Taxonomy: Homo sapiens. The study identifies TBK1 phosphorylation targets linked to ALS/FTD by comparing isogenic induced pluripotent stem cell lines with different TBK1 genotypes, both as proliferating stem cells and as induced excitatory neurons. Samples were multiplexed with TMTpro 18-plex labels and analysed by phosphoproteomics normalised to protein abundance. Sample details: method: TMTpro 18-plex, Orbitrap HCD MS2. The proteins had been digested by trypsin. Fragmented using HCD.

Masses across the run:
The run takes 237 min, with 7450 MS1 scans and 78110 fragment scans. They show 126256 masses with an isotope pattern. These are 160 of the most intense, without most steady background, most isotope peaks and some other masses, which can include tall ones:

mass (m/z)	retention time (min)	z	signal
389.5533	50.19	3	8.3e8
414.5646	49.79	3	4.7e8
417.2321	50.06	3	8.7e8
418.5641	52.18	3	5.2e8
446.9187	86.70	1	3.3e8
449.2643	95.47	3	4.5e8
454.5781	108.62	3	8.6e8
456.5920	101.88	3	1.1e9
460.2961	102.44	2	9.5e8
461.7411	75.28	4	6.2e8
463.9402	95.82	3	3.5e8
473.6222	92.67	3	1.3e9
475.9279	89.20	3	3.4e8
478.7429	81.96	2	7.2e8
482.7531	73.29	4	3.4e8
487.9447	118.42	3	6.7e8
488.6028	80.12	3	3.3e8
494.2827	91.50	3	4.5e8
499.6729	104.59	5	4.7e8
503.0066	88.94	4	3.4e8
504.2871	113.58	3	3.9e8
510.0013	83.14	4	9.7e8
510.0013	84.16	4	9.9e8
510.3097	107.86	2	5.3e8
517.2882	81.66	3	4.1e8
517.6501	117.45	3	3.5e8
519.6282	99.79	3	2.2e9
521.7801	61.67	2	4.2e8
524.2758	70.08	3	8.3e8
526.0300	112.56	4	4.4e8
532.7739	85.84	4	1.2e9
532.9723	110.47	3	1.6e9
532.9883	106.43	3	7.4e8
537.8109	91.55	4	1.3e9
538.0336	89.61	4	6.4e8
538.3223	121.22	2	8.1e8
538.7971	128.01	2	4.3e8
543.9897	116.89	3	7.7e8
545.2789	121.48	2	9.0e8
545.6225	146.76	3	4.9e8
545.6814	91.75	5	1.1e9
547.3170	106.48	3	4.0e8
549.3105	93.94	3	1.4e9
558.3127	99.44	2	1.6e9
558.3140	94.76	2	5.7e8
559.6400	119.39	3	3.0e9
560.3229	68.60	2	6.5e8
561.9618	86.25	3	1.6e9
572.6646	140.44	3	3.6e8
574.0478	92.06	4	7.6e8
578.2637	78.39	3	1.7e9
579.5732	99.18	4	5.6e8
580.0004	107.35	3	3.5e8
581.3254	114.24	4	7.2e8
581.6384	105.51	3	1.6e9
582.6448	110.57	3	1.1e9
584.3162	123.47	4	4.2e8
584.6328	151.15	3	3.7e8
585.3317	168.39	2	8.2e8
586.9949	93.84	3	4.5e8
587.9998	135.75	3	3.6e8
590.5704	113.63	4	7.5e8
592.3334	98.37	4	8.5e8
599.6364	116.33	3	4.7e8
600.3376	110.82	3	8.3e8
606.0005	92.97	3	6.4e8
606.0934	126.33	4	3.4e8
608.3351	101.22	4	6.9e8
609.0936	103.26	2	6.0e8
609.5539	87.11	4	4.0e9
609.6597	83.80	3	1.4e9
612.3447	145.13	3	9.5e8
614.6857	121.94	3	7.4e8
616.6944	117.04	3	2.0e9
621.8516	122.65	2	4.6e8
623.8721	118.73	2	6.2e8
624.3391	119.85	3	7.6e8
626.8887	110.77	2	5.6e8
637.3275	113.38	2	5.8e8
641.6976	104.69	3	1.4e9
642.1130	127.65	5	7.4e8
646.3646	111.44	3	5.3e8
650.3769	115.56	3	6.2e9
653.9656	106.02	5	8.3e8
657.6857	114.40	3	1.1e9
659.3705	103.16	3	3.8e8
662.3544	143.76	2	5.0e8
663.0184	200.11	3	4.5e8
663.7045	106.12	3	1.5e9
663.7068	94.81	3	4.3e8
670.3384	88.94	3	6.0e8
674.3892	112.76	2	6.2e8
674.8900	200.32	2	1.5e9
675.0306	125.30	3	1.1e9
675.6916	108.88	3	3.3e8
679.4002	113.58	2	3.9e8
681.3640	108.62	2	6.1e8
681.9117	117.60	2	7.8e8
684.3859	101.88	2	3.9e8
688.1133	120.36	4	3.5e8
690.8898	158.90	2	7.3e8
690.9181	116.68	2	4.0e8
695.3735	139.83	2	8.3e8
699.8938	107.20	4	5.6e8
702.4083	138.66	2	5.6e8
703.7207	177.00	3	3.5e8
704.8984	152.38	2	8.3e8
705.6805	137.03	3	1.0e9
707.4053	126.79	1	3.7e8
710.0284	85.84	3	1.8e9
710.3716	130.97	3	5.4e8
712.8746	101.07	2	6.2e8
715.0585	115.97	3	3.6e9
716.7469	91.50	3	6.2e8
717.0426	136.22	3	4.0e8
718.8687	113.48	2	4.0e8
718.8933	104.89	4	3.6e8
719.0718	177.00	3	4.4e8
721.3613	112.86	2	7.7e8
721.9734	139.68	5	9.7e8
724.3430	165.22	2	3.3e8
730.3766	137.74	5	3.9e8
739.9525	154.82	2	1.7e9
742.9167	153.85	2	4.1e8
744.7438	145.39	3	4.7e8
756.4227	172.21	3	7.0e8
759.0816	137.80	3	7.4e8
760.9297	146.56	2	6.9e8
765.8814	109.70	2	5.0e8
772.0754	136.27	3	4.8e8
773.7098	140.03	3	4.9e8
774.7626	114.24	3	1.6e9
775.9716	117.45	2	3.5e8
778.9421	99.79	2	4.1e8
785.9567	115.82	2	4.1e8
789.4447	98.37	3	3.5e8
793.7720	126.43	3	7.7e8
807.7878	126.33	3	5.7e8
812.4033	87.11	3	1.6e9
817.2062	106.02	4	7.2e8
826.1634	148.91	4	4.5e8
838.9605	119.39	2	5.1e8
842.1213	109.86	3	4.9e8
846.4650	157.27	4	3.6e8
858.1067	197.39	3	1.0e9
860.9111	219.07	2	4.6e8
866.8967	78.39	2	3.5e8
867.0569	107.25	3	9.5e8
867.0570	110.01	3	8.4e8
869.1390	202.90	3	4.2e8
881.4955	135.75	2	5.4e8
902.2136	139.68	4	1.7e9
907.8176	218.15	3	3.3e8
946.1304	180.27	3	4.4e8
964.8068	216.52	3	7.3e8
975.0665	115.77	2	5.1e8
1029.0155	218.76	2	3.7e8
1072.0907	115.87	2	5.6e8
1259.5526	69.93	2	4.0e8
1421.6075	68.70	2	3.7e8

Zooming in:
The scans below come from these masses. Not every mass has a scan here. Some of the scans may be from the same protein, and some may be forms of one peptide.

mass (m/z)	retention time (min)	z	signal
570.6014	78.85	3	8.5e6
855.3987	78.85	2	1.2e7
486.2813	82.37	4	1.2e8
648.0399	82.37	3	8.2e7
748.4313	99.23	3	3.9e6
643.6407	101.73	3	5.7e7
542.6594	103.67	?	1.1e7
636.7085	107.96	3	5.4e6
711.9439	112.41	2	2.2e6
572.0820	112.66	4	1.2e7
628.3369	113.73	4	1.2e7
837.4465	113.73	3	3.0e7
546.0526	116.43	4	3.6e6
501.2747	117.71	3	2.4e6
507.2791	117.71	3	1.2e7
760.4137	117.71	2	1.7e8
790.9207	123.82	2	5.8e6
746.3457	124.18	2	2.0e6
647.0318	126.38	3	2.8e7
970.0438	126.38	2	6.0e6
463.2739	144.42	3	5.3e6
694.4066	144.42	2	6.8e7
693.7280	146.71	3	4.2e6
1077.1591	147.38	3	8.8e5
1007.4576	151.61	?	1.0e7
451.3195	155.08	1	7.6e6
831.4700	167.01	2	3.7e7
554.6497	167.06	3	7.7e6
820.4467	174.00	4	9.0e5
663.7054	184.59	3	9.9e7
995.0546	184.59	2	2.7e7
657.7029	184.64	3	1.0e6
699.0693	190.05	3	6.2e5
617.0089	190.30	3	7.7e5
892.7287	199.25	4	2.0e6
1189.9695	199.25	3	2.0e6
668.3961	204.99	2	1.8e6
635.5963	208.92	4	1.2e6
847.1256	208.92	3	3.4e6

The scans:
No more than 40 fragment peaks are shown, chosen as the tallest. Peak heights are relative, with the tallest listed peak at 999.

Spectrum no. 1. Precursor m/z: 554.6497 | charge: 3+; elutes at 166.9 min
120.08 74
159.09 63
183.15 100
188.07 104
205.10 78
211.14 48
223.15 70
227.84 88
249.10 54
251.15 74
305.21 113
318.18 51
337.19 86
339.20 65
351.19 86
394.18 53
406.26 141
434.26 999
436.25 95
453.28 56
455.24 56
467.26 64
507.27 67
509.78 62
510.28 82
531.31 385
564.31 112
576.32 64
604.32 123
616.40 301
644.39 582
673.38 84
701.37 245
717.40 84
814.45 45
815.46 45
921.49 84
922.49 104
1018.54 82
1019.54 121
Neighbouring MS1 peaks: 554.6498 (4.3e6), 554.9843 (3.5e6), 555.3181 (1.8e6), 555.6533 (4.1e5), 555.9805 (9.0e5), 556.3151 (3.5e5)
Identified fragments:
ion	m/z
imm W	159.09
PL-CO internal	183.15
y1	205.10
PL internal	211.14
HI-CO internal	223.15
HI internal	251.15
intact tag	305.21
y2	318.18
PIQ internal	339.20
QQH internal	394.18
a1	406.26
b1	434.26
PPIQ internal	436.25
y3	455.24
PIQQ internal	467.26
IQQH internal	507.27
y8++	509.78
b2	531.31
PPIQQ internal	564.31
PIQQH internal	604.32
a3	616.40
b3	644.39
PPIQQH internal	701.37
PIQQHI internal	717.40
y7	921.49
y8	1018.54
Hits: {"(tmtpro)-EPLPPIQQHIW": "confident, 99%"}

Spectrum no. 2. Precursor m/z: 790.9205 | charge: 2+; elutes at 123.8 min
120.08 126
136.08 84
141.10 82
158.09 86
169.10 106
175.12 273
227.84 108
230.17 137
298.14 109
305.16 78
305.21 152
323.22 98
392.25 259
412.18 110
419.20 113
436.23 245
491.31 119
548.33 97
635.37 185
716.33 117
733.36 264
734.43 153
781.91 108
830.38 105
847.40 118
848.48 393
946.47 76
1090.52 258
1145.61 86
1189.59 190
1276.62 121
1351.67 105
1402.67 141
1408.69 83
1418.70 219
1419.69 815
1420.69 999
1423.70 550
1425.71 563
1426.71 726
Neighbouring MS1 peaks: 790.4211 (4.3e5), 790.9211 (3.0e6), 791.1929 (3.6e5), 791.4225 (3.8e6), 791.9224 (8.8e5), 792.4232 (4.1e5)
Identified fragments:
ion	m/z
imm F	120.08
y1-NH3	158.09
y1	175.12
PAE internal	298.14
y2-NH3	305.16
intact tag	305.21
b1	392.25
NPAE internal	412.18
y3-NH3	419.20
y3	436.23
b2	491.31
b3	548.33
b4	635.37
y6-NH3	716.33
y6	733.36
b5	734.43
precursor-H2O++	781.91
y7-NH3	830.38
y7	847.40
b6	848.48
y8	946.47
y10	1090.52
b9	1145.61
y11	1189.59
Hits: {"(tmtpro)-SVGSVNPAENFR": "confident, 99%"}

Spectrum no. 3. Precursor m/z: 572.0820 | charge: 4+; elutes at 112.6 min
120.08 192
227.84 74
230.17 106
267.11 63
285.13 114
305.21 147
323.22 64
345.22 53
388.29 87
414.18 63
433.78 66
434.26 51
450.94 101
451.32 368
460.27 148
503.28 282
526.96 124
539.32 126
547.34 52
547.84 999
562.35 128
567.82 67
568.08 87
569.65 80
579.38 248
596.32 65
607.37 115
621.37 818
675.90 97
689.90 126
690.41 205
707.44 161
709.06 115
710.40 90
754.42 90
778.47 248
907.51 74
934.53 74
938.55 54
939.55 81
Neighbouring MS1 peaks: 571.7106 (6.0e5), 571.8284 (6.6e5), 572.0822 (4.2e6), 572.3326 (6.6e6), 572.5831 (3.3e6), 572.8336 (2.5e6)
Identified fragments:
ion	m/z
imm F	120.08
HE internal	267.11
FH internal	285.13
intact tag	305.21
FHE internal	414.18
b2++	433.78
b1	434.26
y1	451.32
b6+++	460.27
b7+++	503.28
b8+++	526.96
b4++	547.84
y2-NH3	562.35
precursor-NH3++++	567.82
precursor-NH3++++ isotope	568.08
b9+++	569.65
y2	579.38
y7++	596.32
b5++	621.37
b6++	689.90
y3-NH3	690.41
y3	707.44
b7++	754.42
y4	778.47
y5	907.51
Hits: {"(tmtpro)-EK(tmtpro)LDFHEAQQK(tmtpro)": "confident, 99%"}

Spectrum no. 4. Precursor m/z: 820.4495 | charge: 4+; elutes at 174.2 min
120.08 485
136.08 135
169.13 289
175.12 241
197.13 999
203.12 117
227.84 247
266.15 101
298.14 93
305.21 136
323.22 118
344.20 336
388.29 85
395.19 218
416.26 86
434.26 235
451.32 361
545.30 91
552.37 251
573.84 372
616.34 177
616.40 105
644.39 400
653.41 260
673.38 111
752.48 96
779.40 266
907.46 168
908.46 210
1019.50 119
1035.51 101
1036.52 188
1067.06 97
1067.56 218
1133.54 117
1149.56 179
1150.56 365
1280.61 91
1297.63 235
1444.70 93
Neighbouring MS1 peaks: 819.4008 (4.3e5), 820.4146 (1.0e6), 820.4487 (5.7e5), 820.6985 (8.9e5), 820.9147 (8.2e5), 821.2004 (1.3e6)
Identified fragments:
ion	m/z
PPA internal	266.15
PAE internal	298.14
intact tag	305.21
PPAE internal	395.19
b1	434.26
y1	451.32
y2	552.37
y8++	573.84
a3	616.40
b3	644.39
y3	653.41
y4	752.48
b15++	1067.06
b15++ isotope	1067.56
Hits: {"(tmtpro)-EPLPPIQQHIWNM(ox)LN(deam)PPAEVTTK(tmtpro)": "unlikely, 30%", "(tmtpro)-EPLPPIQQHIWN(deam)M(ox)LNPPAEVTTK(tmtpro)": "unlikely, 25%", "(tmtpro)-EPLPPIQQ(deam)HIWNM(ox)LNPPAEVTTK(tmtpro)": "unlikely, 5%", "(tmtpro)-EPLPPIQ(deam)QHIWNM(ox)LNPPAEVTTK(tmtpro)": "unlikely, 5%", "other": "unlikely, 35%"}
The site of the modification is ambiguous.

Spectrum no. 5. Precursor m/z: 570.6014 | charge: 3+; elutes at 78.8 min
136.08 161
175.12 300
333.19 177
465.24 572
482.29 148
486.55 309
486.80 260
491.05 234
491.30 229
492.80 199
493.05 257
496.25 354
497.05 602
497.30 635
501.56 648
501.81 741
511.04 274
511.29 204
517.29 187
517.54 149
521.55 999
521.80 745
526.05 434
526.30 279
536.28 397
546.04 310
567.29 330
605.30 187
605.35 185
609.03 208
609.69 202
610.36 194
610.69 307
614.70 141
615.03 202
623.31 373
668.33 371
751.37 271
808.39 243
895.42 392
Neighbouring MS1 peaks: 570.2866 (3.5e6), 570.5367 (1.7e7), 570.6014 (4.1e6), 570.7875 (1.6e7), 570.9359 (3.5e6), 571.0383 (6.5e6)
Identified fragments:
ion	m/z
imm Y	136.08
y1	175.12
y3	333.19
b1	465.24
y4	496.25
b2	536.28
y5	567.29
b3-H2O	605.30
b3	623.31
y6	668.33
b4	751.37
y8-CH4SO	808.39
b6	895.42
Hits: {"(tmtpro)-C(cam)ASQSGM(ox)TAYGTR": "confident, 99%"}

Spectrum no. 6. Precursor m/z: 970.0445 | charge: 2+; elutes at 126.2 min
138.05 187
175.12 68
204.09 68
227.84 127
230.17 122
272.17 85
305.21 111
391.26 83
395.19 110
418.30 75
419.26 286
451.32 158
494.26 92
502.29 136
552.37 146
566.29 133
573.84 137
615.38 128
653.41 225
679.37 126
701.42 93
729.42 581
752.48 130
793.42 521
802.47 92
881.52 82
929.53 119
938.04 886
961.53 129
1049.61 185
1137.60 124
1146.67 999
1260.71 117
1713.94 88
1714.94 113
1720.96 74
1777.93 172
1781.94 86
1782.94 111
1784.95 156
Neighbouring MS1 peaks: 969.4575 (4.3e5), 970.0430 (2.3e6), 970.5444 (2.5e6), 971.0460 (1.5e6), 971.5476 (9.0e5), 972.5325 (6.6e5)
Identified fragments:
ion	m/z
intact tag	305.21
a1	391.26
PPAE internal	395.19
b1	419.26
y1	451.32
PPAEV internal	494.26
b2-CH4SO	502.29
y2	552.37
b2	566.29
y8++	573.84
b3-CH4SO	615.38
y3	653.41
b3	679.37
b4-CH4SO	729.42
y4	752.48
b4	793.42
y5	881.52
precursor-CH4SO++	938.04
precursor-NH3++	961.53
y7	1049.61
y8	1146.67
y9	1260.71
Hits: {"(tmtpro)-NM(ox)LNPPAEVTTK(tmtpro)": "confident, 99%"}

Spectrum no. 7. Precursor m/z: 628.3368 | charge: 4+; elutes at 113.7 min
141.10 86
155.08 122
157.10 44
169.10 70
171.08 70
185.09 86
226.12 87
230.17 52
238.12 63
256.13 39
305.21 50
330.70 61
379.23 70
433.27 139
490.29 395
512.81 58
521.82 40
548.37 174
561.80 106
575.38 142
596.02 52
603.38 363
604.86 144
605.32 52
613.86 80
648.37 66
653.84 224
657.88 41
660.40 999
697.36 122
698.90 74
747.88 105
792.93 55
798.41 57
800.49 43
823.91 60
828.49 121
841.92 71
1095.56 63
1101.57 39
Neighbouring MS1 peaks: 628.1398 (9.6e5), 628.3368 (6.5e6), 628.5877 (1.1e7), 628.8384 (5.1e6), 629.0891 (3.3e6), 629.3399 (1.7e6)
Identified fragments:
ion	m/z
PA-CO internal	141.10
GP internal	155.08
SP-CO internal	157.10
PA internal	169.10
SP internal	185.09
GPA internal	226.12
PAS-H2O internal	238.12
PAS internal	256.13
intact tag	305.21
b1	433.27
b2	490.29
y7-H3PO4++	512.81
y2	548.37
y7++	561.80
a3	575.38
b3	603.38
y9-H3PO4++	604.86
y8++	605.32
y10-H3PO4++	648.37
y9++	653.84
b4	660.40
y10++	697.36
y11-H3PO4++	698.90
y11++	747.88
y13-H3PO4++	792.93
y12++	798.41
a6	800.49
b6	828.49
y13++	841.92
Hits: {"(tmtpro)-QGLGPASTTSPSPGPRS(ph)PK(tmtpro)": "probable, 90%", "(tmtpro)-QGLGPASTTSPS(ph)PGPRSPK(tmtpro)": "unlikely, 10%"}
The site of the modification is ambiguous.

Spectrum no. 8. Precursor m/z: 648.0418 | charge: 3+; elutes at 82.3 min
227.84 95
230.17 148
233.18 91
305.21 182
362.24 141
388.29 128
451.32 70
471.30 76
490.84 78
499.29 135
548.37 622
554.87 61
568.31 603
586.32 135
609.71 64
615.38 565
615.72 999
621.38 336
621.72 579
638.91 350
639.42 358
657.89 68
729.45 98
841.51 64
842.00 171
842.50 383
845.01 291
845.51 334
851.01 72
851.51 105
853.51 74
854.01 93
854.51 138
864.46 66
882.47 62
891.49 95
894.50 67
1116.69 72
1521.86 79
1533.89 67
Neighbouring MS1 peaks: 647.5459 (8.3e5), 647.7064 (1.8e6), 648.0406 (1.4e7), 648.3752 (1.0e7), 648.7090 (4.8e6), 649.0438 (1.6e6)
Identified fragments:
ion	m/z
intact tag	305.21
b1	362.24
y1	451.32
a2	471.30
y3++	490.84
b2	499.29
y2	548.37
y4++	554.87
b3-H3PO4	568.31
precursor-H3PO4+++	615.38
precursor-H3PO4+++ isotope	615.72
y6++	638.91
y6++ isotope	639.42
PAQK(tmtpro) internal	729.45
b6-H3PO4	864.46
Hits: {"(tmtpro)-GHS(ph)PAQK(tmtpro)PK(tmtpro)": "confident, 99%"}

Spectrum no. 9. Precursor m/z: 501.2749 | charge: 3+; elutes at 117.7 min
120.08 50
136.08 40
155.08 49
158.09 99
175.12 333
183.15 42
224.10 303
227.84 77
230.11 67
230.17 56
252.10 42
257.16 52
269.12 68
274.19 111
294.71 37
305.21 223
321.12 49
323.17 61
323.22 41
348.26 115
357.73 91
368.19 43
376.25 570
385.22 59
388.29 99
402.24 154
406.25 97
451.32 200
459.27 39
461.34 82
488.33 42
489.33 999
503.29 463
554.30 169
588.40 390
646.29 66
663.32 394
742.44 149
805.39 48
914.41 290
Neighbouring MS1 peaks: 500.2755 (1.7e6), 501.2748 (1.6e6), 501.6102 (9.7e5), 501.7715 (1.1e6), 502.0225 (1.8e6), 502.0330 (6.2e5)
Identified fragments:
ion	m/z
GP internal	155.08
y1-NH3	158.09
y1	175.12
TQ internal	230.11
D(-h2o)GP internal	252.10
y2-NH3	257.16
y2	274.19
intact tag	305.21
a1	348.26
b1	376.25
y3-NH3	385.22
y3	402.24
a2	461.34
b2	489.33
y4	503.29
b3	588.40
y5-NH3	646.29
y5	663.32
b5	742.44
y8	914.41
Hits: {"(tmtpro)-ALVD(-h2o)GPC(cam)TQVR": "probable, 90%"}

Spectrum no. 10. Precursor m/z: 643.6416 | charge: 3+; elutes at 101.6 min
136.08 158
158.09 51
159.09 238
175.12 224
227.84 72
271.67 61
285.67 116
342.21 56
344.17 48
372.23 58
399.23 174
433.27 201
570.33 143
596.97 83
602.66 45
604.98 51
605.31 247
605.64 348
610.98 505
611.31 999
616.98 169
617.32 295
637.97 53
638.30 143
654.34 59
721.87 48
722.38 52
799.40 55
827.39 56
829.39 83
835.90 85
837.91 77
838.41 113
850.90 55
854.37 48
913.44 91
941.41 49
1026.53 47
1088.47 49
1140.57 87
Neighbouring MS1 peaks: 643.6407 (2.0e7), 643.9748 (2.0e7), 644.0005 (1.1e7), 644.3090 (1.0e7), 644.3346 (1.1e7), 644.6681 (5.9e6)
Identified fragments:
ion	m/z
imm Y	136.08
y1-NH3	158.09
imm W	159.09
y1	175.12
y2-NH3	344.17
b4-H3PO4++	372.23
precursor-H3PO4+++	610.98
precursor-H3PO4+++ isotope	611.31
precursor-NH3+++	637.97
y4	638.30
b9-H3PO4++	654.34
y6	854.37
y7	941.41
y8	1088.47
Hits: {"(tmtpro)-RRGS(ph)FSSENYWR": "confident, 99%"}

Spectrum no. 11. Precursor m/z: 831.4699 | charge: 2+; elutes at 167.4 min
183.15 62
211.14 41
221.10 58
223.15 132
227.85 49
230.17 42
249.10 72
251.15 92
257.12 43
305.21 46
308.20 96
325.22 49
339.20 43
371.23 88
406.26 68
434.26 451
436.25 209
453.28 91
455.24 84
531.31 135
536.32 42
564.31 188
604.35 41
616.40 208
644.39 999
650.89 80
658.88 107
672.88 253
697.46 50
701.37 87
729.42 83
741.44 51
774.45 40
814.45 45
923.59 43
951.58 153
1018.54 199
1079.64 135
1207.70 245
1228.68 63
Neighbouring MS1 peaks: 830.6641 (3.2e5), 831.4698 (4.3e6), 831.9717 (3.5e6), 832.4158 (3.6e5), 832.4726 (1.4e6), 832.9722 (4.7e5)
The same neutral mass as scan 1, in a different charge state and at about the same time. Shared peaks include that scan's b1, b2, b3, y3 and y8.
Identified fragments:
ion	m/z
PL-CO internal	183.15
PL internal	211.14
HI-CO internal	223.15
HI internal	251.15
QQ internal	257.12
intact tag	305.21
PLP internal	308.20
PIQ internal	339.20
a1	406.26
b1	434.26
PPIQ internal	436.25
y3	455.24
b2	531.31
PPIQQ internal	564.31
a3	616.40
b3	644.39
b9++	672.88
PPIQQH internal	701.37
b10++	729.42
b4	741.44
a6	923.59
b6	951.58
y8	1018.54
b7	1079.64
b8	1207.70
y10	1228.68
Hits: {"(tmtpro)-EPLPPIQQHIW": "confident, 99%"}

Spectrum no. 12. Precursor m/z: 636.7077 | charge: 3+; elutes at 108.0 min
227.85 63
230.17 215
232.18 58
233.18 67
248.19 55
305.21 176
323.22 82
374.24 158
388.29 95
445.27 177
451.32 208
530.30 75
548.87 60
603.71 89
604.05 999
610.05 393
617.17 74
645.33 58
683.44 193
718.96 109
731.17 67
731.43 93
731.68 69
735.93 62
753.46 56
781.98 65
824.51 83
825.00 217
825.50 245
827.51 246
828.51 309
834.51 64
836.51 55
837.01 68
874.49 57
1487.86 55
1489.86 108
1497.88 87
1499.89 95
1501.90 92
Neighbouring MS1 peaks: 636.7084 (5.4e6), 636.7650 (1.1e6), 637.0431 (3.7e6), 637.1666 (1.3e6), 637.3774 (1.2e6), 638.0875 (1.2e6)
Identified fragments:
ion	m/z
intact tag	305.21
b2-H3PO4	445.27
y1	451.32
y5++	548.87
precursor-H3PO4+++	604.05
y8++	683.44
y9++	718.96
Hits: {"(tmtpro)-S(ph)APATGGVK(tmtpro)K(tmtpro)": "likely, 75%", "other": "unlikely, 25%"}

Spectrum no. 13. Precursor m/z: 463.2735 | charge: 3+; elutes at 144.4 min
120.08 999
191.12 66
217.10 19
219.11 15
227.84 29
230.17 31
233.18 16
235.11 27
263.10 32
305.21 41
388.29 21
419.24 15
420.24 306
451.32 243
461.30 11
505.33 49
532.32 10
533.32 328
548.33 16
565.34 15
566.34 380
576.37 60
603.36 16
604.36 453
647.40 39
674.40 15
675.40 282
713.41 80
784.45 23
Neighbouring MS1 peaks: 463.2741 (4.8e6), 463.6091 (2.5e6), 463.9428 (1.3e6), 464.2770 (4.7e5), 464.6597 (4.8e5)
Identified fragments:
ion	m/z
imm F	120.08
AF-CO internal	191.12
AF internal	219.11
FD-CO internal	235.11
FD internal	263.10
intact tag	305.21
b1	420.24
y1	451.32
a2	505.33
b2	533.32
y2-H2O	548.33
y2	566.34
a3	576.37
b3	604.36
a4	647.40
b4	675.40
y3	713.41
y4	784.45
Hits: {"(tmtpro)-DLAAFDK(tmtpro)": "confident, 99%"}

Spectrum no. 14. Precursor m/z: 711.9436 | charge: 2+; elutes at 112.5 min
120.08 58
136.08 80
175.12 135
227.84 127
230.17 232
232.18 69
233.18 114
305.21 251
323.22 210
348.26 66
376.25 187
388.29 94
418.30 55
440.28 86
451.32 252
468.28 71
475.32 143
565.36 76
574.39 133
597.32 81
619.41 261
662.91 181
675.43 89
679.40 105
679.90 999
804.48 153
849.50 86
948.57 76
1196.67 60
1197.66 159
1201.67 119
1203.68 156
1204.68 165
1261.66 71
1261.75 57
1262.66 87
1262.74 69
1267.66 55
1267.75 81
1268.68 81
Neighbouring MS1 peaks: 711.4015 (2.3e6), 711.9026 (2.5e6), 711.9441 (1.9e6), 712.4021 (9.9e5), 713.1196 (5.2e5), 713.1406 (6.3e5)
Identified fragments:
ion	m/z
intact tag	305.21
a1	348.26
b1	376.25
y1	451.32
b2	475.32
b3	574.39
y3	619.41
b4	675.43
b5	804.48
y5	849.50
y6	948.57
Hits: {"(tmtpro)-AVVTEPAK(tmtpro)": "confident, 99%"}

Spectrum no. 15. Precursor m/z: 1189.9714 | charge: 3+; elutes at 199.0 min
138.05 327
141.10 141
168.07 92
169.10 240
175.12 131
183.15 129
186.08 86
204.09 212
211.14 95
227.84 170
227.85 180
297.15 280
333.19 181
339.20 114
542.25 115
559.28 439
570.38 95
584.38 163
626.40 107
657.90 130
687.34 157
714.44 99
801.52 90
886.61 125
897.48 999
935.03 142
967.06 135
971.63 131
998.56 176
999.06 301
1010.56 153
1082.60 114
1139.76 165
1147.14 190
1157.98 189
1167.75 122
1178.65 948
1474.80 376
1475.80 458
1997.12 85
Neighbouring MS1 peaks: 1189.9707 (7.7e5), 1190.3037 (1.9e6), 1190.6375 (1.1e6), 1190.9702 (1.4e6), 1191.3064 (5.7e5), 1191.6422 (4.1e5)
Identified fragments:
ion	m/z
PA-CO internal	141.10
PA internal	169.10
y1	175.12
LP-CO internal	183.15
LP internal	211.14
QPA internal	297.15
y3	333.19
PIQ internal	339.20
y5-NH3	542.25
y5	559.28
b8++	584.38
b9++	657.90
y6	687.34
b10++	714.44
b4	801.52
y8	897.48
b6	971.63
b15-H3PO4++	998.56
b15-H3PO4++ isotope	999.06
y9	1010.56
b17-H3PO4++	1082.60
a8	1139.76
b8	1167.75
y11	1178.65
y14	1474.80
y14 isotope	1475.80
Hits: {"(tmtpro)-RIINLGPVM(ox)LIS(ph)EEQPAQPALPIQPEGTR": "confident, 99%"}

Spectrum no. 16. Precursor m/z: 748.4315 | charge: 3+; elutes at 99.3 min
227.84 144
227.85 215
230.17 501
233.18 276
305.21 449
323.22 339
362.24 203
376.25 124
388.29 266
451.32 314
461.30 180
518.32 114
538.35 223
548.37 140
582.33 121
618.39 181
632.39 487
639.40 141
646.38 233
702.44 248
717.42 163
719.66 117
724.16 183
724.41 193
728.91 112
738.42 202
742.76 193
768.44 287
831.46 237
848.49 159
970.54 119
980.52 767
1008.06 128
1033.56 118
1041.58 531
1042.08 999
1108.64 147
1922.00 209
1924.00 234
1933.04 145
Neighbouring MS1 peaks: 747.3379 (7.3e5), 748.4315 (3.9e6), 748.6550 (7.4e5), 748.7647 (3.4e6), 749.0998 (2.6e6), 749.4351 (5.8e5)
Identified fragments:
ion	m/z
intact tag	305.21
b1	362.24
y1	451.32
b2	461.30
b3	518.32
y2	538.35
a4	618.39
b7++	632.39
y3	639.40
b4	646.38
b5	717.42
b9++	738.42
precursor-NH3+++	742.76
y4	768.44
b6	831.46
y6	980.52
Hits: {"(tmtpro)-GVGQANK(tmtpro)PDETSK(tmtpro)": "confident, 99%"}

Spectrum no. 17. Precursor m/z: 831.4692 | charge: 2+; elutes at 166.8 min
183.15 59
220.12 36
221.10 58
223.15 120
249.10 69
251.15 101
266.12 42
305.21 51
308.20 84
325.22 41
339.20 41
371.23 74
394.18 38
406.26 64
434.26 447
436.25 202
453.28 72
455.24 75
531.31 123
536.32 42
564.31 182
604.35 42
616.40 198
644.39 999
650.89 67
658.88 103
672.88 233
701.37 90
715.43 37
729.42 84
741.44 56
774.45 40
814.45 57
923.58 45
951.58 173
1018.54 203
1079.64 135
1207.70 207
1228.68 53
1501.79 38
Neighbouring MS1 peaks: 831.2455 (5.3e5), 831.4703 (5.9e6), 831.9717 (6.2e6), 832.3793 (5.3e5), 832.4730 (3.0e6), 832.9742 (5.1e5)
The same precursor as scan 11. Recurring here: scan 11's b6, b7, b8, b9++, b10++, y3, y8 and y10.
Identified fragments:
ion	m/z
HI-CO internal	223.15
HI internal	251.15
QH internal	266.12
intact tag	305.21
PLP internal	308.20
PIQ internal	339.20
QQH internal	394.18
a1	406.26
b1	434.26
PPIQ internal	436.25
y3	455.24
b2	531.31
PPIQQ internal	564.31
a3	616.40
b3	644.39
b9++	672.88
PPIQQH internal	701.37
b10++	729.42
b4	741.44
a6	923.58
b6	951.58
y8	1018.54
b7	1079.64
b8	1207.70
y10	1228.68
Hits: {"(tmtpro)-EPLPPIQQHIW": "confident, 99%"}

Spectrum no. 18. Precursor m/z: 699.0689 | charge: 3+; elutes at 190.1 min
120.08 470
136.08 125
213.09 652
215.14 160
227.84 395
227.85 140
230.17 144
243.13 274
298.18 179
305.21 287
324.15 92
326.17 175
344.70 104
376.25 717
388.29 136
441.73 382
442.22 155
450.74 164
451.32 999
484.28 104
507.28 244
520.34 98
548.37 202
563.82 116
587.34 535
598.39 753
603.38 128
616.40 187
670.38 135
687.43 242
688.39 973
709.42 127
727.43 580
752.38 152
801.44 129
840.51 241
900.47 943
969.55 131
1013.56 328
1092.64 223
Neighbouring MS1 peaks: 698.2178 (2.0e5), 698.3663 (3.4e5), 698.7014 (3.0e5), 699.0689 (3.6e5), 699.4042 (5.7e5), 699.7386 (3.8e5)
Identified fragments:
ion	m/z
imm F	120.08
PD internal	213.09
LE-CO internal	215.14
LE internal	243.13
intact tag	305.21
PDI internal	326.17
b1	376.25
y1	451.32
b3	587.34
y2	598.39
b4-H2O	670.38
b4	688.39
y3-H2O	709.42
y3	727.43
y4	840.51
b6	900.47
y5	969.55
b7	1013.56
Hits: {"(tmtpro)-APNTPDILEIEFK(tmtpro)": "confident, 99%"}

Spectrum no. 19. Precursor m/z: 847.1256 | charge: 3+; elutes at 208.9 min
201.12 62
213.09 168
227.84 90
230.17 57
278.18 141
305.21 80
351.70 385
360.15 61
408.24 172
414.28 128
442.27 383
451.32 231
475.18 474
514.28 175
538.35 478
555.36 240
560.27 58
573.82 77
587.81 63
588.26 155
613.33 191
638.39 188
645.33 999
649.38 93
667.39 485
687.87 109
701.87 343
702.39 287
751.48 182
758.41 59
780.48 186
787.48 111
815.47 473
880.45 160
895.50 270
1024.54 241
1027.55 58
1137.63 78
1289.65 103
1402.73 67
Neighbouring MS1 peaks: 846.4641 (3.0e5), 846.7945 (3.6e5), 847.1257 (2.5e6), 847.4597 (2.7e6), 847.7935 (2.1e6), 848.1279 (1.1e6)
Identified fragments:
ion	m/z
PD internal	213.09
b2++	278.18
intact tag	305.21
b3++	351.70
PDF internal	360.15
b4++	408.24
a1	414.28
b1	442.27
y1	451.32
PDFD internal	475.18
b6++	514.28
y2	538.35
b2	555.36
b7++	587.81
PDFDL internal	588.26
y13+++	613.33
b3-CH4SO	638.39
b8++	645.33
y3-H2O	649.38
y3	667.39
b9++	701.87
b3	702.39
b4-CH4SO	751.48
b10++	758.41
y4	780.48
a4	787.48
b4	815.47
b12++	880.45
y5	895.50
y6	1024.54
b6	1027.55
y7	1137.63
b8	1289.65
b9	1402.73
Hits: {"(tmtpro)-HLM(ox)LPDFDLLEDIESK(tmtpro)": "confident, 99%"}

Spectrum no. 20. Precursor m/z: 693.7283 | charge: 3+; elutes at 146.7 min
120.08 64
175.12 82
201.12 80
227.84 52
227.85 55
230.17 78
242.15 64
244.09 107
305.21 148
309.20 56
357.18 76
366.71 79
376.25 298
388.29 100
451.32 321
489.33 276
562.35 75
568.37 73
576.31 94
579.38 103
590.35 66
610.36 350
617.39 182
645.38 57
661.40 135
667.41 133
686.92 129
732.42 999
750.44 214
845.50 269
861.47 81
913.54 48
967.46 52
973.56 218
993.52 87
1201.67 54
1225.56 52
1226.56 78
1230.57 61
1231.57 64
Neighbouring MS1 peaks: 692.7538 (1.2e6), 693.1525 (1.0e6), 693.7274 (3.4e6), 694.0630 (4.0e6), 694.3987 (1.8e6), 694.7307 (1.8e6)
Identified fragments:
ion	m/z
LQ internal	242.15
QD internal	244.09
intact tag	305.21
LQD internal	357.18
b1	376.25
y1	451.32
b2	489.33
y2-NH3	562.35
y2	579.38
b3	617.39
b4	732.42
y4	750.44
b5	845.50
y5-NH3	861.47
b6	973.56
y6	993.52
b8	1201.67
Hits: {"(tmtpro)-ALQDLQLDQGNQK(tmtpro)": "confident, 99%"}

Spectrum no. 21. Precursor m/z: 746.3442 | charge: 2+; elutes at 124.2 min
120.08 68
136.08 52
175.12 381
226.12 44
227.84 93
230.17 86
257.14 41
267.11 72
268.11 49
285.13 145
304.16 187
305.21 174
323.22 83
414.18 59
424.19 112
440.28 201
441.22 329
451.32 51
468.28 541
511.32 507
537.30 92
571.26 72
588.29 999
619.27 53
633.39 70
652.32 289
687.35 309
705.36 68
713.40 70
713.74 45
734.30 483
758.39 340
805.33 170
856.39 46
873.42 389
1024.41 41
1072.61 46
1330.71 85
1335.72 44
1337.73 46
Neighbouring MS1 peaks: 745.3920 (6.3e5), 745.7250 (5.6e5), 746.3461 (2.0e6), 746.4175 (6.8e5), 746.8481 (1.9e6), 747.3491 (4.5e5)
Identified fragments:
ion	m/z
imm F	120.08
imm Y	136.08
y1	175.12
FH-CO internal	257.14
HE internal	267.11
FH internal	285.13
y2	304.16
intact tag	305.21
FHE internal	414.18
y3-NH3	424.19
a1	440.28
y3	441.22
b1	468.28
y4-NH3	571.26
y4	588.29
b2	619.27
y5	687.35
b3	734.30
y6	758.39
b4	805.33
y7-NH3	856.39
y7	873.42
y8	1024.41
Hits: {"(tmtpro)-YC(triox)DAVFHER": "probable, 90%"}

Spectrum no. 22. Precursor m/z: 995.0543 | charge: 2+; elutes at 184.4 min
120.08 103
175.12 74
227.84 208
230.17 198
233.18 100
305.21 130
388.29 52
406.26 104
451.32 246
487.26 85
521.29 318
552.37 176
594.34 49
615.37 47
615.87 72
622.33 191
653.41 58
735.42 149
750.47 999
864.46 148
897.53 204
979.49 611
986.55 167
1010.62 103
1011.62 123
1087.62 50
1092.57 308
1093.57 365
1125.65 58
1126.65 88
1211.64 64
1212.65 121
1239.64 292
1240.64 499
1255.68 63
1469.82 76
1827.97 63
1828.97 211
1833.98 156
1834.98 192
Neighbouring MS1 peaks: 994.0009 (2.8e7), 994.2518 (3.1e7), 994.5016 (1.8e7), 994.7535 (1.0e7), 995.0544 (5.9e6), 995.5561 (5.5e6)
Identified fragments:
ion	m/z
imm F	120.08
intact tag	305.21
b1	406.26
y1	451.32
b2	521.29
y2	552.37
a3	594.34
b3	622.33
y3	653.41
b4	735.42
y4	750.47
b5	864.46
y5	897.53
b6	979.49
y6	1010.62
y6 isotope	1011.62
b7	1092.57
b7 isotope	1093.57
y7	1125.65
a8	1211.64
b8	1239.64
Hits: {"(tmtpro)-TDTLEDLFPTTK(tmtpro)": "confident, 99%"}

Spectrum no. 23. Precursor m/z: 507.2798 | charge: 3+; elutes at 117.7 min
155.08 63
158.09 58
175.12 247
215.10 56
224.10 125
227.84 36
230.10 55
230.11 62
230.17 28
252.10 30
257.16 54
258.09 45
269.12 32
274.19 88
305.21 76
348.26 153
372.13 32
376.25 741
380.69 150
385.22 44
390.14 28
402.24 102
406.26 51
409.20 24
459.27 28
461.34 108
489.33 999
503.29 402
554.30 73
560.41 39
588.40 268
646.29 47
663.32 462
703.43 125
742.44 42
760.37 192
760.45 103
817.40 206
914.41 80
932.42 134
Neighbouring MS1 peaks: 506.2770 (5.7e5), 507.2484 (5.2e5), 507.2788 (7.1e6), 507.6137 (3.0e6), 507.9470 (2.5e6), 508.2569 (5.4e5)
Against scan 9, the neutral mass is about 18.01 Da heavier. Shared peaks include that scan's b1, b2, b3, y1, y2, y3, y4 and y5. Moved by the same mass: scan 9's b5 to 760.45, y8 to 932.42.
Identified fragments:
ion	m/z
GP internal	155.08
y1-NH3	158.09
y1	175.12
VD internal	215.10
PC(cam)-CO internal	230.10
TQ internal	230.11
y2-NH3	257.16
PC(cam) internal	258.09
y2	274.19
intact tag	305.21
a1	348.26
C(cam)TQ-H2O internal	372.13
b1	376.25
y6++	380.69
y3-NH3	385.22
C(cam)TQ internal	390.14
y3	402.24
y7++	409.20
a2	461.34
b2	489.33
y4	503.29
a3	560.41
b3	588.40
y5-NH3	646.29
y5	663.32
b4	703.43
b5-H2O	742.44
y6	760.37
b5	760.45
y7	817.40
y8-H2O	914.41
y8	932.42
Hits: {"(tmtpro)-ALVDGPC(cam)TQVR": "confident, 99%"}

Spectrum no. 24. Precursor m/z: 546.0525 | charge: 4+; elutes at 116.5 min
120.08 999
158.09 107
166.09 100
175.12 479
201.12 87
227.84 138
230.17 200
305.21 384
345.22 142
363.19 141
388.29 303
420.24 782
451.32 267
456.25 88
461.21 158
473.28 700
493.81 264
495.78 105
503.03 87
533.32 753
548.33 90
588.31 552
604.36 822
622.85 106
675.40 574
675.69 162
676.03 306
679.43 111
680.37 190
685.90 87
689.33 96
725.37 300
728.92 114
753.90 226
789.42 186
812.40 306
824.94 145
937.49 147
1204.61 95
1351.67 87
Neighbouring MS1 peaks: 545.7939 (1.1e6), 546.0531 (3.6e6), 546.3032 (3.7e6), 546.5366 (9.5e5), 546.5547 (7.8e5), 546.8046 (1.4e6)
Relative to scan 13, the neutral mass is about 793.38 Da heavier. Shared peaks include scan 13's b1, b2, b3 and b4.
Identified fragments:
ion	m/z
imm F	120.08
y1-NH3	158.09
y1	175.12
intact tag	305.21
y3	345.22
y6++	363.19
b1	420.24
y4-NH3	456.25
y4	473.28
b2	533.32
DK(tmtpro) internal	548.33
y5	588.31
b3	604.36
y8++	622.85
b4	675.40
y9++	680.37
y6	725.37
b8++	728.92
y10++	753.90
y11++	789.42
y7	812.40
y12++	824.94
b6	937.49
Hits: {"(tmtpro)-DLAAFDK(tmtpro)SHDQAVR": "confident, 99%"}

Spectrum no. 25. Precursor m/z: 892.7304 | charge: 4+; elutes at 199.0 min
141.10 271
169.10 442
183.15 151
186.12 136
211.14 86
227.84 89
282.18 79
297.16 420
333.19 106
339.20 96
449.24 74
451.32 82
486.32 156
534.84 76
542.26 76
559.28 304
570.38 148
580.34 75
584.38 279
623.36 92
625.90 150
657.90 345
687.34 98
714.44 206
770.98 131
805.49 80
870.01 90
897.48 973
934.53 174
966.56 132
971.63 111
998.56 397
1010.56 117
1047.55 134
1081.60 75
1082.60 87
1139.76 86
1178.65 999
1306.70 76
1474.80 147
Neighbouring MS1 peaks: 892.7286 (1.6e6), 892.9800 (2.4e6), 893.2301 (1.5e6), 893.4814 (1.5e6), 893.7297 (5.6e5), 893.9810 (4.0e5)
Same neutral mass as scan 15, in a different charge state and at about the same time. Shared peaks include that scan's b10++, y3, y5, y6, y8, y9, y11 and y14.
Identified fragments:
ion	m/z
PA-CO internal	141.10
PA internal	169.10
LP-CO internal	183.15
LP internal	211.14
PAL internal	282.18
QPA internal	297.16
y3	333.19
PIQ internal	339.20
y8++	449.24
b6++	486.32
b7++	534.84
y5-NH3	542.26
y5	559.28
b8++	584.38
b9++	657.90
y6	687.34
b10++	714.44
b11++	770.98
b12-H3PO4++	805.49
b13-H3PO4++	870.01
y8	897.48
b14-H3PO4++	934.53
b6	971.63
b15-H3PO4++	998.56
y9	1010.56
b15++	1047.55
y10	1081.60
b17-H3PO4++	1082.60
y11	1178.65
y12	1306.70
y14	1474.80
Hits: {"(tmtpro)-RIINLGPVM(ox)LIS(ph)EEQPAQPALPIQPEGTR": "confident, 99%"}

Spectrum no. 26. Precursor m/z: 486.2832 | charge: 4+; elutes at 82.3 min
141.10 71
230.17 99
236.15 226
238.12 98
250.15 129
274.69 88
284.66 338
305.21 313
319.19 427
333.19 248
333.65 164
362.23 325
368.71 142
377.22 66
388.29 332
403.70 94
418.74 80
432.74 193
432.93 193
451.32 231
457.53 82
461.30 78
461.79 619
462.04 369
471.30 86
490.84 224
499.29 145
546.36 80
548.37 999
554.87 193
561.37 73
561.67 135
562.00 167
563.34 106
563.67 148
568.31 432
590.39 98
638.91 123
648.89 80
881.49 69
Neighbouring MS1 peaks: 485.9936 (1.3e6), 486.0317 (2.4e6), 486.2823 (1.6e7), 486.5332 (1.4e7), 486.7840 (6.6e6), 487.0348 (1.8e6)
Same neutral mass as scan 8, at another charge and at about the same time. The peaks in common include that scan's b1, b2, y1, y2, y3++, y4++ and y6++.
Identified fragments:
ion	m/z
b2++	250.15
y2++	274.69
b3-H3PO4++	284.66
intact tag	305.21
b4-H3PO4++	333.19
b3++	333.65
b1	362.23
b5-H3PO4++	368.71
b6-H3PO4++	432.74
y1	451.32
precursor-H3PO4++++	461.79
precursor-H3PO4++++ isotope	462.04
a2	471.30
y3++	490.84
b2	499.29
y4-NH3++	546.36
y2	548.37
y4++	554.87
QK(tmtpro) internal	561.37
b3-H3PO4	568.31
y5++	590.39
y6++	638.91
b7-H3PO4++	648.89
Hits: {"(tmtpro)-GHS(ph)PAQK(tmtpro)PK(tmtpro)": "confident, 99%"}

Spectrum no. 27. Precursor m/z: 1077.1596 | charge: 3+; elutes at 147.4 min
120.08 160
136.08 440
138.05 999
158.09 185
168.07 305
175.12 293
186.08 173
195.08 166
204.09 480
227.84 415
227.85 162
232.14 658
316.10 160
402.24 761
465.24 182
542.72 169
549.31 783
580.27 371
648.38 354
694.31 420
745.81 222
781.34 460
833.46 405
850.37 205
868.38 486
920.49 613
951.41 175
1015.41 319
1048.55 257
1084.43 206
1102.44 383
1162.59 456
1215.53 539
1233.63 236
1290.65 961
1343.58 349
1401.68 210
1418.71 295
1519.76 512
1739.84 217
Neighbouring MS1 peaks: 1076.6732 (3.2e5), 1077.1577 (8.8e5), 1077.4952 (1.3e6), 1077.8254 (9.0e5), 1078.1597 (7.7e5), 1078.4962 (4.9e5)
Identified fragments:
ion	m/z
imm F	120.08
imm Y	136.08
y1-NH3	158.09
y1	175.12
y2	232.14
y4	402.24
b1	465.24
y5	549.31
b2	580.27
y6	648.38
b3	694.31
b4	781.34
y8	833.46
b5-H2O	850.37
b5	868.38
y9	920.49
b6-CH4SO	951.41
b6	1015.41
y10	1048.55
b7-H2O	1084.43
b7	1102.44
y11	1162.59
b8	1215.53
y12	1233.63
y13	1290.65
b9	1343.58
y14-NH3	1401.68
y14	1418.71
y15	1519.76
y17	1739.84
Hits: {"(tmtpro)-C(cam)DNSSM(ox)SLQM(ox)GYTQGANQSGQVFGLGR": "confident, 99%"}

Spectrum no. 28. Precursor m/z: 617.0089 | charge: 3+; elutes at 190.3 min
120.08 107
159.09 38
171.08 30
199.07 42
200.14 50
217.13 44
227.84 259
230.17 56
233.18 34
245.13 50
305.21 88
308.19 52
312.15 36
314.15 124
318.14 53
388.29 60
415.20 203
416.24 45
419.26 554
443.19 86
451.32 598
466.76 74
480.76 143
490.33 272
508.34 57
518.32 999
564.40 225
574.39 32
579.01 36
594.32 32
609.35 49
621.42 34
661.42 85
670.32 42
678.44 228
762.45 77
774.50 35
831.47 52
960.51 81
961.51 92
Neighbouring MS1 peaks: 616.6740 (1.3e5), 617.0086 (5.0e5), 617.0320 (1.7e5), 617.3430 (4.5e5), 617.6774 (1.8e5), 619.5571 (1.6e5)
Identified fragments:
ion	m/z
imm F	120.08
PF-CO internal	217.13
PF internal	245.13
intact tag	305.21
b1	419.26
y1	451.32
a2	490.33
b2	518.32
y2	564.40
y3-NH3	661.42
y3	678.44
b4	762.45
y4-NH3	774.50
b5-H3PO4	831.47
b6-H3PO4	960.51
b6-H3PO4 isotope	961.51
Hits: {"(tmtpro)-NVPFS(ph)ELNLK(tmtpro)": "confident, 99%"}

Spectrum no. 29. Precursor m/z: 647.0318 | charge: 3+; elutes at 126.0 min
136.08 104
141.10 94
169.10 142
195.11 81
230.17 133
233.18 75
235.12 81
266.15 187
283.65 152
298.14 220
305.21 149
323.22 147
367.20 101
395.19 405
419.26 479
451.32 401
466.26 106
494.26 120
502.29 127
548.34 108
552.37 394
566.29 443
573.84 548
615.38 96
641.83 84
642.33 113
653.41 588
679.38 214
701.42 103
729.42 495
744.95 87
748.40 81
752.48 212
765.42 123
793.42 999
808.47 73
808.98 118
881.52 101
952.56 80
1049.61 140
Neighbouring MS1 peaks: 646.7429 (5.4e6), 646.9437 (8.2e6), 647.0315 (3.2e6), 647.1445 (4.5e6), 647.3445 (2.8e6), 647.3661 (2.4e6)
Same neutral mass as scan 6, in a different charge state and at about the same time. Shared peaks include that scan's b4, y1, y2, y3, y4, y5, y7 and y8++.
Identified fragments:
ion	m/z
PA-CO internal	141.10
PA internal	169.10
PP internal	195.11
PPA internal	266.15
PAE internal	298.14
intact tag	305.21
PPAE internal	395.19
b1	419.26
y1	451.32
PPAEV internal	494.26
b2-CH4SO	502.29
y2	552.37
b2	566.29
y8++	573.84
b3-CH4SO	615.38
y3	653.41
b3	679.38
b4-CH4SO	729.42
y4	752.48
a4	765.42
b4	793.42
y5	881.52
y6	952.56
y7	1049.61
Hits: {"(tmtpro)-NM(ox)LNPPAEVTTK(tmtpro)": "confident, 99%"}

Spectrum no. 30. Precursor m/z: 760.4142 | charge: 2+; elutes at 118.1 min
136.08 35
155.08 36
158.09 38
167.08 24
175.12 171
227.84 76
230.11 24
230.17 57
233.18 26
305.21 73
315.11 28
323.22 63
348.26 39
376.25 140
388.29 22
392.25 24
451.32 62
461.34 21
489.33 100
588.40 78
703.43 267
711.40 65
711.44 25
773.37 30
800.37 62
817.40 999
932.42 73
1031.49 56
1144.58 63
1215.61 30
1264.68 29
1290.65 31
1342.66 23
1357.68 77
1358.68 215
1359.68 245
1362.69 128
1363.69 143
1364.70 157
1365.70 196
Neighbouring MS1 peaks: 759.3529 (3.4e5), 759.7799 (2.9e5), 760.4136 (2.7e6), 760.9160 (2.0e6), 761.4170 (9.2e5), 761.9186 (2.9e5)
The same neutral mass as scan 23, at another charge and at about the same time. The peaks in common include that scan's b1, b2, b3, b4, y1, y7 and y8.
Identified fragments:
ion	m/z
GP internal	155.08
y1-NH3	158.09
y1	175.12
TQ internal	230.11
intact tag	305.21
GPC(cam) internal	315.11
a1	348.26
b1	376.25
a2	461.34
b2	489.33
b3	588.40
b4	703.43
y7-NH3	800.37
y7	817.40
y8	932.42
y9	1031.49
y10	1144.58
Hits: {"(tmtpro)-ALVDGPC(cam)TQVR": "confident, 99%"}

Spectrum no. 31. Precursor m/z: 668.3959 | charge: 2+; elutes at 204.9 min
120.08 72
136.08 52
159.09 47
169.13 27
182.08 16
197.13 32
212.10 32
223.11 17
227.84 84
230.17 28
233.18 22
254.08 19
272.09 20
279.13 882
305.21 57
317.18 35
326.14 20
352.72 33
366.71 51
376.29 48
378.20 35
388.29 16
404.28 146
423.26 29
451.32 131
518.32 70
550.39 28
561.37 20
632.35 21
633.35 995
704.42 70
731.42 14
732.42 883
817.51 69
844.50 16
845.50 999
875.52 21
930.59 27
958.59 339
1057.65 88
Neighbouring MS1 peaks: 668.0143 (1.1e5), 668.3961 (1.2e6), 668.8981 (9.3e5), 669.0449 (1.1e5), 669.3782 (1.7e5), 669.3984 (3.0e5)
Identified fragments:
ion	m/z
imm Y	136.08
VP-CO internal	169.13
y1	182.08
VP internal	197.13
y2	279.13
intact tag	305.21
a1	376.29
y3	378.20
b1	404.28
b2	518.32
b3	633.35
a4	704.42
b4	732.42
a5	817.51
b5	845.50
a6	930.59
b6	958.59
b7	1057.65
Hits: {"(tmtpro)-VNDVLIVPY": "confident, 99%"}

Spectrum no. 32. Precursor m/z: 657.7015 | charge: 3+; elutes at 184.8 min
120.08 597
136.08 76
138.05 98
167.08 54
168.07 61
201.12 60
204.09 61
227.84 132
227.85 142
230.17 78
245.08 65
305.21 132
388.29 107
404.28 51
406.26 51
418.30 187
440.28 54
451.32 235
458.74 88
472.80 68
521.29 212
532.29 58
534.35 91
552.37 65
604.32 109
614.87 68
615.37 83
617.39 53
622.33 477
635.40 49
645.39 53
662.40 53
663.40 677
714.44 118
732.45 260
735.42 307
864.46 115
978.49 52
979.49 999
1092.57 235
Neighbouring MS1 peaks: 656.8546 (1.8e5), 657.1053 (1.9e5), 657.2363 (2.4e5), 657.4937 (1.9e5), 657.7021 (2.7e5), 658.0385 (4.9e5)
Compared with scan 22, this peptide measures about 18.01 Da lighter. The peaks in common include that scan's b2, b3, b4, b5, b6, b7, y1 and y2. Shifted by that mass: that scan's y3 to 635.40, y4 to 732.45.
Identified fragments:
ion	m/z
imm F	120.08
ED internal	245.08
intact tag	305.21
b1	406.26
y1	451.32
b2	521.29
y2-H2O	534.35
y2	552.37
b3-H2O	604.32
y3-H2O	617.39
b3	622.33
y3	635.40
y4-H2O	714.44
y4	732.45
b4	735.42
b5	864.46
b6	979.49
b7	1092.57
Hits: {"(tmtpro)-TDTLEDLFPT(-h2o)TK(tmtpro)": "likely, 65%", "(tmtpro)-TDTLEDLFPTT(-h2o)K(tmtpro)": "unlikely, 25%"}
The site of the modification is ambiguous.

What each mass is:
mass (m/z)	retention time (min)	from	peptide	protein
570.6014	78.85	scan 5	(tmtpro)-C(cam)ASQSGM(ox)TAYGTR	CNN2
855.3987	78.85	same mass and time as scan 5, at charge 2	(tmtpro)-C(cam)ASQSGM(ox)TAYGTR	CNN2
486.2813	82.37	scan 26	(tmtpro)-GHS(ph)PAQK(tmtpro)PK(tmtpro)	ZNF638
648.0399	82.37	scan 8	(tmtpro)-GHS(ph)PAQK(tmtpro)PK(tmtpro)	ZNF638
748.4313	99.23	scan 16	(tmtpro)-GVGQANK(tmtpro)PDETSK(tmtpro)	ZNF638
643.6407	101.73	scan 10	(tmtpro)-RRGS(ph)FSSENYWR	ALKBH5
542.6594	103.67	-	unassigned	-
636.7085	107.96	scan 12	(tmtpro)-S(ph)APATGGVK(tmtpro)K(tmtpro) (uncertain)	H3C1 (or a close relative), if the peptide is right
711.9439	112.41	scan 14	(tmtpro)-AVVTEPAK(tmtpro)	ZNF638
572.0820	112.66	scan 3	(tmtpro)-EK(tmtpro)LDFHEAQQK(tmtpro)	ZNF638
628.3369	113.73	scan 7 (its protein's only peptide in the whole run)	(tmtpro)-QGLGPASTTSPSPGPRS(ph)PK(tmtpro) (site uncertain)	ARHGAP4 (rests on one peptide)
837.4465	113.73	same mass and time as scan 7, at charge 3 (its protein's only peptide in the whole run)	(tmtpro)-QGLGPASTTSPSPGPRS(ph)PK(tmtpro) (site uncertain)	ARHGAP4 (rests on one peptide)
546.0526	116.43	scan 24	(tmtpro)-DLAAFDK(tmtpro)SHDQAVR	LTA4H
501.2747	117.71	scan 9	(tmtpro)-ALVD(-h2o)GPC(cam)TQVR	RPL14
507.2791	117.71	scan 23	(tmtpro)-ALVDGPC(cam)TQVR	RPL14
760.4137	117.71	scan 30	(tmtpro)-ALVDGPC(cam)TQVR	RPL14
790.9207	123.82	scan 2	(tmtpro)-SVGSVNPAENFR	XRCC5
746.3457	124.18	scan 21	(tmtpro)-YC(triox)DAVFHER	CTCF
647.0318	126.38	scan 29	(tmtpro)-NM(ox)LNPPAEVTTK(tmtpro)	XRCC5
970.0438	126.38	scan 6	(tmtpro)-NM(ox)LNPPAEVTTK(tmtpro)	XRCC5
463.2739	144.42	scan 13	(tmtpro)-DLAAFDK(tmtpro)	LTA4H
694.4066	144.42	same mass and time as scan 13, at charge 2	(tmtpro)-DLAAFDK(tmtpro)	LTA4H
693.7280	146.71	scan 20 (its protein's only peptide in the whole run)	(tmtpro)-ALQDLQLDQGNQK(tmtpro)	LZTFL1 (rests on one peptide)
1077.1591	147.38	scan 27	(tmtpro)-C(cam)DNSSM(ox)SLQM(ox)GYTQGANQSGQVFGLGR	CNN2
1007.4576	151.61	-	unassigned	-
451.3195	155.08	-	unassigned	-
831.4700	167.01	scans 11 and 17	(tmtpro)-EPLPPIQQHIW	XRCC5
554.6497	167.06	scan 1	(tmtpro)-EPLPPIQQHIW	XRCC5
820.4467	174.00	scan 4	(tmtpro)-EPLPPIQQHIWNM(ox)LN(deam)PPAEVTTK(tmtpro) (only a guess)	XRCC5, if the peptide is right
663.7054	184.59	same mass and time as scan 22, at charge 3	(tmtpro)-TDTLEDLFPTTK(tmtpro)	XRCC5
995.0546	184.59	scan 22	(tmtpro)-TDTLEDLFPTTK(tmtpro)	XRCC5
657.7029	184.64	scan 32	(tmtpro)-TDTLEDLFPT(-h2o)TK(tmtpro) (site uncertain)	XRCC5
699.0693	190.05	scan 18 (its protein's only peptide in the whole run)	(tmtpro)-APNTPDILEIEFK(tmtpro)	ASS1 (rests on one peptide)
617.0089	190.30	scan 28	(tmtpro)-NVPFS(ph)ELNLK(tmtpro)	ZNF638
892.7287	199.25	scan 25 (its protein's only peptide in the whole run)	(tmtpro)-RIINLGPVM(ox)LIS(ph)EEQPAQPALPIQPEGTR	PIP4P2 (rests on one peptide)
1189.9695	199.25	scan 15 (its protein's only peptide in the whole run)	(tmtpro)-RIINLGPVM(ox)LIS(ph)EEQPAQPALPIQPEGTR	PIP4P2 (rests on one peptide)
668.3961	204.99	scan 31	(tmtpro)-VNDVLIVPY	ZNF638
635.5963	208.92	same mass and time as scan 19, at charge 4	(tmtpro)-HLM(ox)LPDFDLLEDIESK(tmtpro)	XRCC5
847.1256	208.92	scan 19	(tmtpro)-HLM(ox)LPDFDLLEDIESK(tmtpro)	XRCC5

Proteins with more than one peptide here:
- Scans 1, 2, 6, 11, 17, 19, 22, 29 and 32: 5 peptides of X-ray repair cross-complementing protein 5 (XRCC5, P13010). These scans cover residues 82-97, 470-481, 503-525 and 588-599 of its 732 residues. Scan 4 may belong here too.
- Scans 3, 8, 14, 16, 26, 28 and 31: 6 peptides of Zinc finger protein 638 (ZNF638, Q14966). These scans cover residues 85-95, 603-611, 703-711, 1366-1378, 1571-1580 and 1867-1874 of its 1978 residues.
- Scans 5 and 27: 2 peptides of Calponin-2 (CNN2, Q99439). These scans cover residues 175-187 and 240-266 of its 309 residues.
- Scans 13 and 24: 2 peptides of Leukotriene A-4 hydrolase (LTA4H, P09960). These scans cover residues 574-587 of its 611 residues.